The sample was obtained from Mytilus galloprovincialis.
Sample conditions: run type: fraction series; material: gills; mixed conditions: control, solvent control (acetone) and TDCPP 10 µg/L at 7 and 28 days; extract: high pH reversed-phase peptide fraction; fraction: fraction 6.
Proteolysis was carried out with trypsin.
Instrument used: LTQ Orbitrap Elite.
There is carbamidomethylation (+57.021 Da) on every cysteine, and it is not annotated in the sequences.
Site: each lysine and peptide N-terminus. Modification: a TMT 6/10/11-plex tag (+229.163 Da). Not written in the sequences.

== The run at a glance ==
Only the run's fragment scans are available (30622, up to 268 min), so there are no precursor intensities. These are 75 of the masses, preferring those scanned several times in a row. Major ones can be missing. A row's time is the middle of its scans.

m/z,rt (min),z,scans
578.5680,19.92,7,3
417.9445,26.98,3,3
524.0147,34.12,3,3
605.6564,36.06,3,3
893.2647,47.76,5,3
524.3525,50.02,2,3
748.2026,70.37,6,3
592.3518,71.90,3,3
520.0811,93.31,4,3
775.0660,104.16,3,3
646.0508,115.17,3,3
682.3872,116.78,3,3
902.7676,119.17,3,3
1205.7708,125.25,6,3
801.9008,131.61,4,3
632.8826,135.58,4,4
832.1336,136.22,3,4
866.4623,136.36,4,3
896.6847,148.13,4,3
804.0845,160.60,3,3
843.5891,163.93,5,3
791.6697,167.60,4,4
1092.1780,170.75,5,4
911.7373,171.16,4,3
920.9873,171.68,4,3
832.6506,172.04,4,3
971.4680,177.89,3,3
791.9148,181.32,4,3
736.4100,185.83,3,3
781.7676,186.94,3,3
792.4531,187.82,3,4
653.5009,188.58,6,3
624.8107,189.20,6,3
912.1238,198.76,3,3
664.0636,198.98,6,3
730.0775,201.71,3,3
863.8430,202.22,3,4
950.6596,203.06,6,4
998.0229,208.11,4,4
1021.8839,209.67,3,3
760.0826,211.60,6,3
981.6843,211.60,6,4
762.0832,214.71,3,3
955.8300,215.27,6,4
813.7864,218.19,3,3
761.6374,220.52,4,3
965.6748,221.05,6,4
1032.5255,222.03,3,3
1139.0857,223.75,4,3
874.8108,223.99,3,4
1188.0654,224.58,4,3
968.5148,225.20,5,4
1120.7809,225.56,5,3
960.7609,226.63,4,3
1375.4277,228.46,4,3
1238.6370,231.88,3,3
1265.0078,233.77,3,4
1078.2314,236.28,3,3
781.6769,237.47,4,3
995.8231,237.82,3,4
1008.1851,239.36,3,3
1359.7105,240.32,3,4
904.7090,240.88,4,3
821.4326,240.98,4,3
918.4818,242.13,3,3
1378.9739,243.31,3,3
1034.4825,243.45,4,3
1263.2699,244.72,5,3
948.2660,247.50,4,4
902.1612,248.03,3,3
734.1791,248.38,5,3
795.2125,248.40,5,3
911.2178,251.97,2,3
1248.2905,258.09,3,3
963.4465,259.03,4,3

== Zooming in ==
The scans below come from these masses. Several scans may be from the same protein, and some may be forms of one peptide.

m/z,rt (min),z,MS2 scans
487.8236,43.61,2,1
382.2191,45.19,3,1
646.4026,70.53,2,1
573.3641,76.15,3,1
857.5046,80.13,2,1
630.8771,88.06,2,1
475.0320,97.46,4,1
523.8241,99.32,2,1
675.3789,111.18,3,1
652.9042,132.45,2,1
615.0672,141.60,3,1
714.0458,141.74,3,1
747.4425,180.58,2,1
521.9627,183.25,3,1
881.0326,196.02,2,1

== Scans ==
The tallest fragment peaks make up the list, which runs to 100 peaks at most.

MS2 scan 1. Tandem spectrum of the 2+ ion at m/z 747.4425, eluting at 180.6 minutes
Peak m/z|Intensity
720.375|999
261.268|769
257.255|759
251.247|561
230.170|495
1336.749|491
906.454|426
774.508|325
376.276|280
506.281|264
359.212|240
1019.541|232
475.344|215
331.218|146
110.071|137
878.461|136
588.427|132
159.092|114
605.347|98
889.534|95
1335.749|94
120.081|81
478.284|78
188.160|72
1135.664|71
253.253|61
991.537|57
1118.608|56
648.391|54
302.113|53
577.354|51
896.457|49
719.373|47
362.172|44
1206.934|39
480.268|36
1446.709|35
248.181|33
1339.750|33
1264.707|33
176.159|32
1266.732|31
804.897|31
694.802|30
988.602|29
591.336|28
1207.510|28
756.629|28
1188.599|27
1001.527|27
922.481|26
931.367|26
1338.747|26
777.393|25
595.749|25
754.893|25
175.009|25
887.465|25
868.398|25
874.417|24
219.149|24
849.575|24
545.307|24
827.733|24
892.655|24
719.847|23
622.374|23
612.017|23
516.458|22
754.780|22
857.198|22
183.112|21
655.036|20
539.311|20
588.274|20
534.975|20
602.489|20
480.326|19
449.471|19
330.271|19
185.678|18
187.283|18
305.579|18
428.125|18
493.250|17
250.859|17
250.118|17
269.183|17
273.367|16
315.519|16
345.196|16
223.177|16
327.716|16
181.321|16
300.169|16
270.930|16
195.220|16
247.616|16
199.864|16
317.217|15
Assignments:
376.276 y(1) +K
475.344 y(2) +V
588.427 y(3) +I
774.508 y(4) +W
889.534 y(5) +D
988.602 y(6) +V
1135.664 y(7) +F
359.212 b(1) +E
506.281 b(2) +F
605.347 b(3) +V
720.375 b(4) +D
906.454 b(5) +W
1019.541 b(6) +I
1118.608 b(7) +V
1001.527 b(6)-H2O
331.218 a(1)
478.284 a(2)
577.354 a(3)
878.461 a(5)
991.537 a(6)
300.169 internal WI
302.113 internal DW
362.172 internal FVD
120.081 Imm-F
159.092 Imm-W
230.170 whole tag
Potential peptides:
1. EFVDWIVK (99%)

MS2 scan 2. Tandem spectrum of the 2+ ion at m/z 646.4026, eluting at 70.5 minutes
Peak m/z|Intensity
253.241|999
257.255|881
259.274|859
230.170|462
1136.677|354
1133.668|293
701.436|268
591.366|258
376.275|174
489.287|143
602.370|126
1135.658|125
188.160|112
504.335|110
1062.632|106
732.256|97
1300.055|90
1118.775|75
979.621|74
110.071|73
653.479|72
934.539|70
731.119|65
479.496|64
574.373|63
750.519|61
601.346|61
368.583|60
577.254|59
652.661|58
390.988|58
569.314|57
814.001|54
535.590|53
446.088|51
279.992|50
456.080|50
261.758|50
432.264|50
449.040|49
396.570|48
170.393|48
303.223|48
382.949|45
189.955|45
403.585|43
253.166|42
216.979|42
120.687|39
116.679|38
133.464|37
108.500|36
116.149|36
Assignments:
376.275 y(1) +K
504.335 y(2) +Q
591.366 y(3) +S
432.264 b(2) +TT
489.287 b(3) +G
602.370 b(4) +I
701.436 b(5) +V
303.223 a(1)
574.373 a(4)
230.170 whole tag
Potential peptides:
1. TTGIVSQK (98%)

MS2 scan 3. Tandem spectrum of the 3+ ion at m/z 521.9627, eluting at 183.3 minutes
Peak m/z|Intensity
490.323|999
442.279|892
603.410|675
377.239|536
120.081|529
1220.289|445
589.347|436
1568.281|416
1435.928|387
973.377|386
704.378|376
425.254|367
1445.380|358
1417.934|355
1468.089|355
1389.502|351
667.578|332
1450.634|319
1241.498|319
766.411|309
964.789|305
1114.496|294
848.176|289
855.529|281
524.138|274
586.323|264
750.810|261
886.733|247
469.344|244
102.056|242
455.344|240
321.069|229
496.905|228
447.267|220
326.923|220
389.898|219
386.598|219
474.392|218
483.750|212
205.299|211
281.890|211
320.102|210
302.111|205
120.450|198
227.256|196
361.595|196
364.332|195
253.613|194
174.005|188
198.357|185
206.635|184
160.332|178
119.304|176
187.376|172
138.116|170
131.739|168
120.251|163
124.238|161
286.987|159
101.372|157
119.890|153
Assignments:
442.279 y(4)
589.347 y(5) +F
704.378 y(6) +D
377.239 b(1) +F
490.323 b(2) +L
603.410 b(3) +L
425.254 y(4)-NH3
102.056 Imm-E
120.081 Imm-F
Potential peptides:
1. FLLEQDFPGIR (99%)

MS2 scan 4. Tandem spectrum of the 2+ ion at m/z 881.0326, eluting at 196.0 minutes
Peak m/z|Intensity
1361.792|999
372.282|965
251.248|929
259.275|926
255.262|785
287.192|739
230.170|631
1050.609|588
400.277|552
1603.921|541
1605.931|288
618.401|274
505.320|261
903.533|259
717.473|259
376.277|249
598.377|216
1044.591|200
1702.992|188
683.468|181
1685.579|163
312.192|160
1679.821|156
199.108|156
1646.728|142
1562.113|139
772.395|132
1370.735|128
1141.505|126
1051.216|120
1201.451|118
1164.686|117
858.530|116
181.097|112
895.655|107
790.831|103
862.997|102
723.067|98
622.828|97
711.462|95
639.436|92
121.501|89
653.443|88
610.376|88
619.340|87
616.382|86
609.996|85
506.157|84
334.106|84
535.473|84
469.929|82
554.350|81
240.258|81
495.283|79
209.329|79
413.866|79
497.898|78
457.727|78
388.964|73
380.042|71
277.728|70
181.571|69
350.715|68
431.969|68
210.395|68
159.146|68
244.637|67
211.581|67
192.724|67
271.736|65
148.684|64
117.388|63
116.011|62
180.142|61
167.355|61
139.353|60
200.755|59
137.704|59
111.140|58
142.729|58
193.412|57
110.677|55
Assignments:
376.277 y(1) +K
505.320 y(2) +E
618.401 y(3) +L
717.473 y(4) +V
903.533 y(6) +GE
1050.609 y(7) +F
1361.792 y(10) +PTI
287.192 b(1) +G
400.277 b(2) +I
598.377 b(4) +PT
711.462 b(5) +I
858.530 b(6) +F
1044.591 b(8) +GE
372.282 a(2)
683.468 a(5)
312.192 internal IPT
230.170 whole tag
Potential peptides:
1. GIPTIFGEVLEK (99%)

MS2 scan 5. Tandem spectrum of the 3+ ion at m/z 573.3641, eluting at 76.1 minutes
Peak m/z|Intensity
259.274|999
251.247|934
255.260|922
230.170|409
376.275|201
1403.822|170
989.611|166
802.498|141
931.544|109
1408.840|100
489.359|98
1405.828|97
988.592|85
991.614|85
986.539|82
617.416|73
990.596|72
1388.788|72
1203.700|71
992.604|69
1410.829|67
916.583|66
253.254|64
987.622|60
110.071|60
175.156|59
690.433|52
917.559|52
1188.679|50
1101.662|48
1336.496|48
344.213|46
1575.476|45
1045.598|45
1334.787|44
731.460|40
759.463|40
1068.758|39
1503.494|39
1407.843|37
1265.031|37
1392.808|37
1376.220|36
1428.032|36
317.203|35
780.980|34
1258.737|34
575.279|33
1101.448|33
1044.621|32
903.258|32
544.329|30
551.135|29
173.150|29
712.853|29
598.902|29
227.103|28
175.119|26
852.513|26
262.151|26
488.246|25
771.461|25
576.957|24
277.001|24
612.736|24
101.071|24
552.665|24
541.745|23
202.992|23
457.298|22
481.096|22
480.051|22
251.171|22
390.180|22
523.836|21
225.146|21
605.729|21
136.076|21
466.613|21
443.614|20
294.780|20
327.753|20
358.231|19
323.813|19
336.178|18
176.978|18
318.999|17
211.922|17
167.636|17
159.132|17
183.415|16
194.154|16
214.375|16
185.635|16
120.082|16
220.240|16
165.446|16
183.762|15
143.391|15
Assignments:
376.275 y(1) +K
489.359 y(2) +L
617.416 y(3) +Q
731.460 y(4) +N
802.498 y(5) +A
931.544 y(6) +E
1044.621 y(7) +I
317.203 b(1) +S
916.583 b(4) +KIE
987.622 b(5) +A
1101.662 b(6) +N
101.071 Imm-Q
230.170 whole tag
Potential peptides:
1. SKIEANQLK (90%)

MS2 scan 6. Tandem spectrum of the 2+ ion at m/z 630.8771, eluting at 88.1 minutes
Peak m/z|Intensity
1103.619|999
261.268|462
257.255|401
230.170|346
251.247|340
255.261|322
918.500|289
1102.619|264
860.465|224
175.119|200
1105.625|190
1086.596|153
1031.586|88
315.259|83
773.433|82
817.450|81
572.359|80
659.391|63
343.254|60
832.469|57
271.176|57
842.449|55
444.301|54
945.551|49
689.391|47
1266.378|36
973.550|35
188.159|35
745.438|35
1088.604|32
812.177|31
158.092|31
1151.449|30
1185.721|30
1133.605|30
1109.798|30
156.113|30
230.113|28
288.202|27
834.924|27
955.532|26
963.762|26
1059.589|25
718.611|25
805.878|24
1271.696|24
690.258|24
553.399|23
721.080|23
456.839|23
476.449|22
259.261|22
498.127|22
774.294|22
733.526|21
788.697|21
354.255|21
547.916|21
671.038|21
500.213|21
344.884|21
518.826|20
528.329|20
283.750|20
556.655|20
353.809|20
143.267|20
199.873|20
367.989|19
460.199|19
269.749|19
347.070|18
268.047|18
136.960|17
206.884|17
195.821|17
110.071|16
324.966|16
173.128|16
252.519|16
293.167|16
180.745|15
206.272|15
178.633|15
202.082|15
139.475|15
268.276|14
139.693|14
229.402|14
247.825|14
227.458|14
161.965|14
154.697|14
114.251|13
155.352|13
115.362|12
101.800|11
Assignments:
175.119 y(1) +R
288.202 y(2) +L
689.391 y(6)
817.450 y(7) +Q
918.500 y(8) +T
343.254 b(1) +I
444.301 b(2) +T
572.359 b(3) +Q
659.391 b(4) +S
773.433 b(5) +N
860.465 b(6) +S
973.550 b(7) +I
158.092 y(1)-NH3
271.176 y(2)-NH3
293.167 y(5)-NH3²⁺
842.449 b(6)-H2O
955.532 b(7)-H2O
315.259 a(1)
745.438 a(5)
832.469 a(6)
945.551 a(7)
230.170 whole tag
Potential peptides:
1. ITQSNSILR (99%)

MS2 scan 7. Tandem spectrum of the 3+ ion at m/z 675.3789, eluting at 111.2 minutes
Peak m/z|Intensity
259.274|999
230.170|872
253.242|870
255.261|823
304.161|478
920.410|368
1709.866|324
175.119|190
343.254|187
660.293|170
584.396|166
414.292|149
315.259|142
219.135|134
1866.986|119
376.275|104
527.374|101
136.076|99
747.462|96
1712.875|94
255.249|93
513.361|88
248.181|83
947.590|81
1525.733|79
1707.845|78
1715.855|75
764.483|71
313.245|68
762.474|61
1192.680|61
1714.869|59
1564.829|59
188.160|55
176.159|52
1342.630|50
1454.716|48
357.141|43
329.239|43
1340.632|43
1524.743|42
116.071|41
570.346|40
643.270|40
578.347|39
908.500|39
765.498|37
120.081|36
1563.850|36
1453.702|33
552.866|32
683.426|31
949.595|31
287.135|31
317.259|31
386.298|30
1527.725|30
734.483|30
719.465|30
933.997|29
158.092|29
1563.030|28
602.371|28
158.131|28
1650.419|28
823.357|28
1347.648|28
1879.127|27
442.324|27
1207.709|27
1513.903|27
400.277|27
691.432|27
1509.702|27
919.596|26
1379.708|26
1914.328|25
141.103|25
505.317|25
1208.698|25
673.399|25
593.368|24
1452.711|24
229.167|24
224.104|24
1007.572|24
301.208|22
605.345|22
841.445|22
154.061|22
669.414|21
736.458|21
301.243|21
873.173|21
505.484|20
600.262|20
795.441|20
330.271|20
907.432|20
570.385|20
Assignments:
175.119 y(1) +R
304.161 y(2) +E
660.293 y(6)
823.357 y(7) +Y
920.410 y(8) +P
841.445 y(13)²⁺
343.254 b(1) +I
414.292 b(2) +A
527.374 b(3) +L
584.396 b(4) +G
747.462 b(5) +Y
552.866 b(6)²⁺ +K
158.092 y(1)-NH3
287.135 y(2)-NH3
643.270 y(6)-NH3
315.259 a(1)
386.298 a(2)
719.465 a(5)
357.141 internal PSGD
578.347 internal GYK
691.432 internal LGYK
136.076 Imm-Y
230.170 whole tag
Potential peptides:
1. IALGYKPYPSGDER (99%)

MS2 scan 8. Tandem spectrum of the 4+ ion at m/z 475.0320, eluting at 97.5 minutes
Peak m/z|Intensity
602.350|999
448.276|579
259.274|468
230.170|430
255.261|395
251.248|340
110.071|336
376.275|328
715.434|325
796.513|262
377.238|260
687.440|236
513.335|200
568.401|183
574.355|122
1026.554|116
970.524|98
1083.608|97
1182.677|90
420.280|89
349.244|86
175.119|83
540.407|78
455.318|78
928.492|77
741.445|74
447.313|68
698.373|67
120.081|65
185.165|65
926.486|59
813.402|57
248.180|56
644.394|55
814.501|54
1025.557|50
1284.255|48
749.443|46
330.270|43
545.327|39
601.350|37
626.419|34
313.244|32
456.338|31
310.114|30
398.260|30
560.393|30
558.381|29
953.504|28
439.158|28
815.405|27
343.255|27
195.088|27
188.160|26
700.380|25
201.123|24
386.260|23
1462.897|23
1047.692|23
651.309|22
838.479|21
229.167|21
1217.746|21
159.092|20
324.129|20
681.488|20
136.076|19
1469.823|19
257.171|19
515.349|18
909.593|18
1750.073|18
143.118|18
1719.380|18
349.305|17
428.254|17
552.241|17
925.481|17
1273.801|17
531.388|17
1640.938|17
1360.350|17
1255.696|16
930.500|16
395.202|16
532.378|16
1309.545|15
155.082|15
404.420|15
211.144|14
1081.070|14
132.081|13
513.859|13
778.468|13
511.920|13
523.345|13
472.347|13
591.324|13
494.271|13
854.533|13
Assignments:
175.119 y(1) +R
532.378 y(2) +K
428.254 y(5)²⁺ +GHE
970.524 y(6) +D
1083.608 y(7) +I
1182.677 y(8) +V
377.238 b(1) +F
448.276 b(2) +A
545.327 b(3) +P
602.350 b(4) +G
715.434 b(5) +I
814.501 b(6) +V
515.349 y(2)-NH3
644.394 y(3)-NH3
838.479 y(5)-NH3
953.504 y(6)-NH3
349.244 a(1)
420.280 a(2)
574.355 a(4)
687.440 a(5)
155.082 internal PG
195.088 internal GH
310.114 internal DGH
324.129 internal GHE
439.158 internal DGHE
110.071 Imm-H
120.081 Imm-F
230.170 whole tag
Potential peptides:
1. FAPGIVIDGHEKR (99%)

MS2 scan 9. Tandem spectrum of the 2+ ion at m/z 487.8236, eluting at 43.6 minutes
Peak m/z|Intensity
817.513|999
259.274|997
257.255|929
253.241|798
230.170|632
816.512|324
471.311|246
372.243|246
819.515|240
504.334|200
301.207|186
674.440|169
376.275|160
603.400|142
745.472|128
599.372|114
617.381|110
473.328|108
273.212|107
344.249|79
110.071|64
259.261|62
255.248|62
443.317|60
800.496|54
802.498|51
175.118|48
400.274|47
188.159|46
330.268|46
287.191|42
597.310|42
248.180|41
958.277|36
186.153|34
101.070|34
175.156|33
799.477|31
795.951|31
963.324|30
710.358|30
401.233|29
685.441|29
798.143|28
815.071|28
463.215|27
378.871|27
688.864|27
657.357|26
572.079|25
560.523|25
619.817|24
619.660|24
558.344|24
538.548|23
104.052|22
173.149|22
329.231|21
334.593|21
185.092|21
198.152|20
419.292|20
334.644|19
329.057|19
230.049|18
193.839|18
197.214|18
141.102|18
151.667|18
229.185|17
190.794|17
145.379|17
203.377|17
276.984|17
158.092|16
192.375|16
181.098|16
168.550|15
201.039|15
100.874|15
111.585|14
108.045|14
Assignments: no ion series assigned
Potential peptides: no reliable match

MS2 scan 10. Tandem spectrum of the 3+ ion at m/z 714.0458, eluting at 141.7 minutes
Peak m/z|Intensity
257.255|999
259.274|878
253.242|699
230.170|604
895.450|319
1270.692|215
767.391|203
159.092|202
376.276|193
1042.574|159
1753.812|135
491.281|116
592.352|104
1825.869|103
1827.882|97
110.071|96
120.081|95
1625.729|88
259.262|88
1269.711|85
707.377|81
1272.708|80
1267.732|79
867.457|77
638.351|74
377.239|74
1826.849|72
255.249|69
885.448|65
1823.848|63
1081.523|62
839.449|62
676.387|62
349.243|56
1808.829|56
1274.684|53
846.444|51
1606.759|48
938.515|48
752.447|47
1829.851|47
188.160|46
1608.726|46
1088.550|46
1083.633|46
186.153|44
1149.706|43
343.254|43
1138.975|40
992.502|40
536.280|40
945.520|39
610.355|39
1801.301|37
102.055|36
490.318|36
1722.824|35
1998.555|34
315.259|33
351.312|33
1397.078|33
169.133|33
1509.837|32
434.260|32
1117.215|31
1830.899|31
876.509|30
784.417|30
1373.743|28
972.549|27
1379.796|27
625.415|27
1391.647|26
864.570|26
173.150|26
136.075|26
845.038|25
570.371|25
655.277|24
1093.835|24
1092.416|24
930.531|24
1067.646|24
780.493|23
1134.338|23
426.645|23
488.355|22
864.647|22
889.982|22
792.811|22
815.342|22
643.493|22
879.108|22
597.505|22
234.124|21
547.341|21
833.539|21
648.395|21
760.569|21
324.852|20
Assignments:
376.276 y(1) +K
592.352 y(3) +SE
707.377 y(4) +D
1373.743 y(9)
377.239 b(1) +F
491.281 b(2) +N
638.351 b(3) +F
767.391 b(4) +E
895.450 b(5) +Q
1081.523 b(6) +W
846.444 y(5)-NH3
945.520 y(6)-NH3
1042.574 y(7)-NH3
349.243 a(1)
610.355 a(3)
867.457 a(5)
102.055 Imm-E
120.081 Imm-F
159.092 Imm-W
230.170 whole tag
Potential peptides:
1. FNFEQWPVRDSEK (99%)

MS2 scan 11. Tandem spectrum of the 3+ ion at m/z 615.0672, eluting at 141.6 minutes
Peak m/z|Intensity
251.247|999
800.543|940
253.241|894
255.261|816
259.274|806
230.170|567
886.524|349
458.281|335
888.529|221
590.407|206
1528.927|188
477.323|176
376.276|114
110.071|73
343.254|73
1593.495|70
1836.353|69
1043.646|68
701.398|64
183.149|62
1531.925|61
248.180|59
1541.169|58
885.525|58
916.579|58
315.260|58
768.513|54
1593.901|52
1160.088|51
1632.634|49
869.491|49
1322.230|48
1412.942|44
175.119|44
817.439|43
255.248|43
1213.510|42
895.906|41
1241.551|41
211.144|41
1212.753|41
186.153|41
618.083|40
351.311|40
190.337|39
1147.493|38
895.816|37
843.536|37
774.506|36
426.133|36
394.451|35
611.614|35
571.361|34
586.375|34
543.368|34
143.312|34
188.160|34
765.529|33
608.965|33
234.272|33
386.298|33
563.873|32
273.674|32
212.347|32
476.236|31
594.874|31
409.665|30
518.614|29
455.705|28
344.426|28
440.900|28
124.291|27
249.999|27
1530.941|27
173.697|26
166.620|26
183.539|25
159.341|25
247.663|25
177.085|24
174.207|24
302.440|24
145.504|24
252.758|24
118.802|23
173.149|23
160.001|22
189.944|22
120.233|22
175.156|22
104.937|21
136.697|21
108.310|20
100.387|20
Assignments:
376.276 y(1) +K
477.323 y(2) +T
590.407 y(3) +I
800.543 y(5) +PL
343.254 b(1) +L
458.281 b(2) +D
571.361 b(3) +I
1043.646 b(5) +KD
315.260 a(1)
543.368 a(3)
586.375 internal DIK
701.398 internal DIKD
230.170 whole tag
Potential peptides:
1. LDIKDPLITK (99%)

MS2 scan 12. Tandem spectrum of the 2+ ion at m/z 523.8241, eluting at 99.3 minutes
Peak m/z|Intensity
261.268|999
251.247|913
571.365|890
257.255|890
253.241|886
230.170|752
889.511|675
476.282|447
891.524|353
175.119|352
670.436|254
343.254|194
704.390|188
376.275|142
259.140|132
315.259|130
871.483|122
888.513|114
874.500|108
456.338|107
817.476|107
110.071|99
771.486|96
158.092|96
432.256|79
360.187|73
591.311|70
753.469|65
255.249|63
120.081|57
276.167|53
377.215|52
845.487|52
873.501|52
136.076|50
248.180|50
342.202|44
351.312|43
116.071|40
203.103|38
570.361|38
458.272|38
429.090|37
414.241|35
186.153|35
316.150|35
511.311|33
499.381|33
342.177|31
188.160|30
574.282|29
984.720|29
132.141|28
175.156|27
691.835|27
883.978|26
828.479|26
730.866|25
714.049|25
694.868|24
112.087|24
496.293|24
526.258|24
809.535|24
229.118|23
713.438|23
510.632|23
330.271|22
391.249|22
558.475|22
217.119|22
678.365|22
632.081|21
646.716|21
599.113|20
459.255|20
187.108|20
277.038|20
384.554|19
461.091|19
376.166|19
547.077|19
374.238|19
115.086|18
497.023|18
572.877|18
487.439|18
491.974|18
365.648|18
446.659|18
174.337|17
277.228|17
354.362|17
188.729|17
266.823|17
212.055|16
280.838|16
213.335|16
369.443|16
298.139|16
Assignments:
175.119 y(1) +R
276.167 y(2) +T
377.215 y(3) +T
476.282 y(4) +V
591.311 y(5) +D
704.390 y(6) +I
343.254 b(1) +L
456.338 b(2) +I
571.365 b(3) +D
670.436 b(4) +V
771.486 b(5) +T
158.092 y(1)-NH3
259.140 y(2)-NH3
360.187 y(3)-NH3
458.272 y(4)-H2O
459.255 y(4)-NH3
574.282 y(5)-NH3
753.469 b(5)-H2O
315.259 a(1)
298.139 internal DVT-H2O
316.150 internal DVT
112.087 Imm-R-NH3
230.170 whole tag
Potential peptides:
1. LIDVTTR (98%)

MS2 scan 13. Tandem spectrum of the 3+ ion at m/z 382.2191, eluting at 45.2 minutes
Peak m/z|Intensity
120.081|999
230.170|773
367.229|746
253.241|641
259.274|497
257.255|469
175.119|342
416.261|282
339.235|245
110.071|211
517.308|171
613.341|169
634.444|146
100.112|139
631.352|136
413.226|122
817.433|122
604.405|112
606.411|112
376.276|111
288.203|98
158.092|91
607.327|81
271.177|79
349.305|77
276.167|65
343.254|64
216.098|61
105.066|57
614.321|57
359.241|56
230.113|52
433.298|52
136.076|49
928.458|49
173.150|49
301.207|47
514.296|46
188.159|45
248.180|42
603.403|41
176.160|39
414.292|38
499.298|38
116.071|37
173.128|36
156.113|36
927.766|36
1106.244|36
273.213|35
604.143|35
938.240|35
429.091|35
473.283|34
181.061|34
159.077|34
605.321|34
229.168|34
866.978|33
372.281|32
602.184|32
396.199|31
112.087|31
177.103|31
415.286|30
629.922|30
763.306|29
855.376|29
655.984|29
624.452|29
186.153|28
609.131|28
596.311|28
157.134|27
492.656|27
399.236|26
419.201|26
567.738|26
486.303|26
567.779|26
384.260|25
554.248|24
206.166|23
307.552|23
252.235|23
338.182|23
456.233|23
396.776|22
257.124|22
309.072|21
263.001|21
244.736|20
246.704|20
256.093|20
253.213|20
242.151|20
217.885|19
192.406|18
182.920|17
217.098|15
Assignments:
175.119 y(1) +R
288.203 y(2) +I
359.241 y(3) +A
416.261 y(4) +G
517.308 y(5) +T
631.352 y(6) +N
367.229 b(1) +H
514.296 b(2) +F
158.092 y(1)-NH3
271.177 y(2)-NH3
399.236 y(4)-NH3
499.298 y(5)-H2O
613.341 y(6)-H2O
614.321 y(6)-NH3
339.235 a(1)
486.303 a(2)
159.077 internal TG
216.098 internal NT
230.113 internal TGA
242.151 internal GAI
110.071 Imm-H
112.087 Imm-R-NH3
120.081 Imm-F
230.170 whole tag
Potential peptides:
1. HFNTGAIR (99%)

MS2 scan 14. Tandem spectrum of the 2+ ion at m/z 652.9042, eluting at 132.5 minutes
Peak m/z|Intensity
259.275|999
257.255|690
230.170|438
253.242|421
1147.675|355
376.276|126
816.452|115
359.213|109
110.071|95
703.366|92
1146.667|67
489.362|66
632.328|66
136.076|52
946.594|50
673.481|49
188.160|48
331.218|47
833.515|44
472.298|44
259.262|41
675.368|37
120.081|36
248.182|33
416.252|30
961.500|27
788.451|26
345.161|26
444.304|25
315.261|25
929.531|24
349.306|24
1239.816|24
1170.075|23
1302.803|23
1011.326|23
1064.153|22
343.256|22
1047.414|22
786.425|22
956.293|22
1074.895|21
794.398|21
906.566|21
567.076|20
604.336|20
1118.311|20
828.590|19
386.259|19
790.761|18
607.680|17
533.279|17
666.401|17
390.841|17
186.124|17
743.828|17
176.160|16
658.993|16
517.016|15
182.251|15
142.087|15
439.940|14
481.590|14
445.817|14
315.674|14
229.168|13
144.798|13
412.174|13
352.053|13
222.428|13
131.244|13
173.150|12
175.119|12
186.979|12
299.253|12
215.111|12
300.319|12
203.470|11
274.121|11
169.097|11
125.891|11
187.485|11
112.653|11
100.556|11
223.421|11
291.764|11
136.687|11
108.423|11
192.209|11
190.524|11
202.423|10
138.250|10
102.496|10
Assignments: no ion series assigned
Potential peptides: none found

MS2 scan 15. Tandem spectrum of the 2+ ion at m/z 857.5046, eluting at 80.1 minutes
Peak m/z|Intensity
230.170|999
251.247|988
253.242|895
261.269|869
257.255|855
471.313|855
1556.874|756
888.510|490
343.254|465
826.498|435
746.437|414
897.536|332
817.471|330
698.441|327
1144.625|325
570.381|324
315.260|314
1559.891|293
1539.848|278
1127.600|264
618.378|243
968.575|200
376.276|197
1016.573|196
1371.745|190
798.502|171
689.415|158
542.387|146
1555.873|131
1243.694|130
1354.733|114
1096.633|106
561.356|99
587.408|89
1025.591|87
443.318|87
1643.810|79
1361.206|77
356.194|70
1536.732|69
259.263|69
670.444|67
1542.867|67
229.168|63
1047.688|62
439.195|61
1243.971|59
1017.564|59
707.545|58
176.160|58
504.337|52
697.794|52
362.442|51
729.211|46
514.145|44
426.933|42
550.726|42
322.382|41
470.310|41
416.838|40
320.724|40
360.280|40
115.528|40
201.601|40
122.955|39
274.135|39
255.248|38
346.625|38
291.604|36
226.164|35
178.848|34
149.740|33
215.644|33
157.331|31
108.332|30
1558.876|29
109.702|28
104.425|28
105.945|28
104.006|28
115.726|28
Assignments:
376.276 y(1) +K
504.337 y(2) +Q
561.356 y(3) +G
618.378 y(4) +G
689.415 y(5) +A
746.437 y(6) +G
817.471 y(7) +A
888.510 y(8) +A
1016.573 y(9) +Q
1144.625 y(10) +Q
1243.694 y(11) +V
1371.745 y(12) +Q
343.254 b(1) +I
471.313 b(2) +Q
570.381 b(3) +V
698.441 b(4) +Q
826.498 b(5) +Q
897.536 b(6) +A
968.575 b(7) +A
1025.591 b(8) +G
1096.633 b(9) +A
1127.600 y(10)-NH3
1354.733 y(12)-NH3
315.260 a(1)
443.318 a(2)
542.387 a(3)
670.444 a(4)
798.502 a(5)
356.194 internal QVQ
230.170 whole tag
Potential peptides:
1. IQVQQAAGAGGQK (99%)

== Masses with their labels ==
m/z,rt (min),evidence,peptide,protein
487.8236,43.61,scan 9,not assigned,-
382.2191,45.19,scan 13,HFNTGAIR,BTB/POZ domain-containing protein 16 (A0A8B6BHP5)
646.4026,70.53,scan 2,TTGIVSQK,BTB/POZ domain-containing protein 16 (A0A8B6BHP5)
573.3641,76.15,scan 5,SKIEANQLK,VWFA domain-containing protein (A0A8B6FVB6)
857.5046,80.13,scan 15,IQVQQAAGAGGQK,Uncharacterized protein (A0A8B6HDP9)
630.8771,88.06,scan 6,ITQSNSILR,glutathione transferase (A0A8B6CC47)
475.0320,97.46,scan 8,FAPGIVIDGHEKR,VWFA domain-containing protein (A0A8B6FVB6)
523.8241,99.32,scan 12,LIDVTTR,Rootletin (A0A8B6DSH5)
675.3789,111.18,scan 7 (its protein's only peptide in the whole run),IALGYKPYPSGDER,EF-hand domain-containing protein (A0A8B6CJY1) (rests on one peptide)
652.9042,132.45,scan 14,not assigned,-
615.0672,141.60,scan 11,LDIKDPLITK,BTB/POZ domain-containing protein 16 (A0A8B6BHP5)
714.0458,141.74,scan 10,FNFEQWPVRDSEK,Uncharacterized protein (A0A8B6HHL6)
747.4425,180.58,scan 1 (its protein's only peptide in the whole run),EFVDWIVK,DEP domain-containing protein (A0A8B6E0F9) (rests on one peptide)
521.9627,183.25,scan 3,FLLEQDFPGIR,EH domain-containing protein 1 (A0A8B6D865)
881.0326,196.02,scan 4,GIPTIFGEVLEK,VWFA domain-containing protein (A0A8B6FVB6)

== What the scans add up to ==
- Scans 2, 11 and 13: 3 peptides of BTB/POZ domain-containing protein 16 (MGAL_10B092094, A0A8B6BHP5). These scans cover residues 311-320, 621-628 and 710-717 of its 750 residues.
- Scans 4, 5 and 8: 3 peptides of VWFA domain-containing protein (MGAL_10B079265, A0A8B6FVB6). These scans cover residues 10-21, 392-404 and 952-960 of its 1072 residues.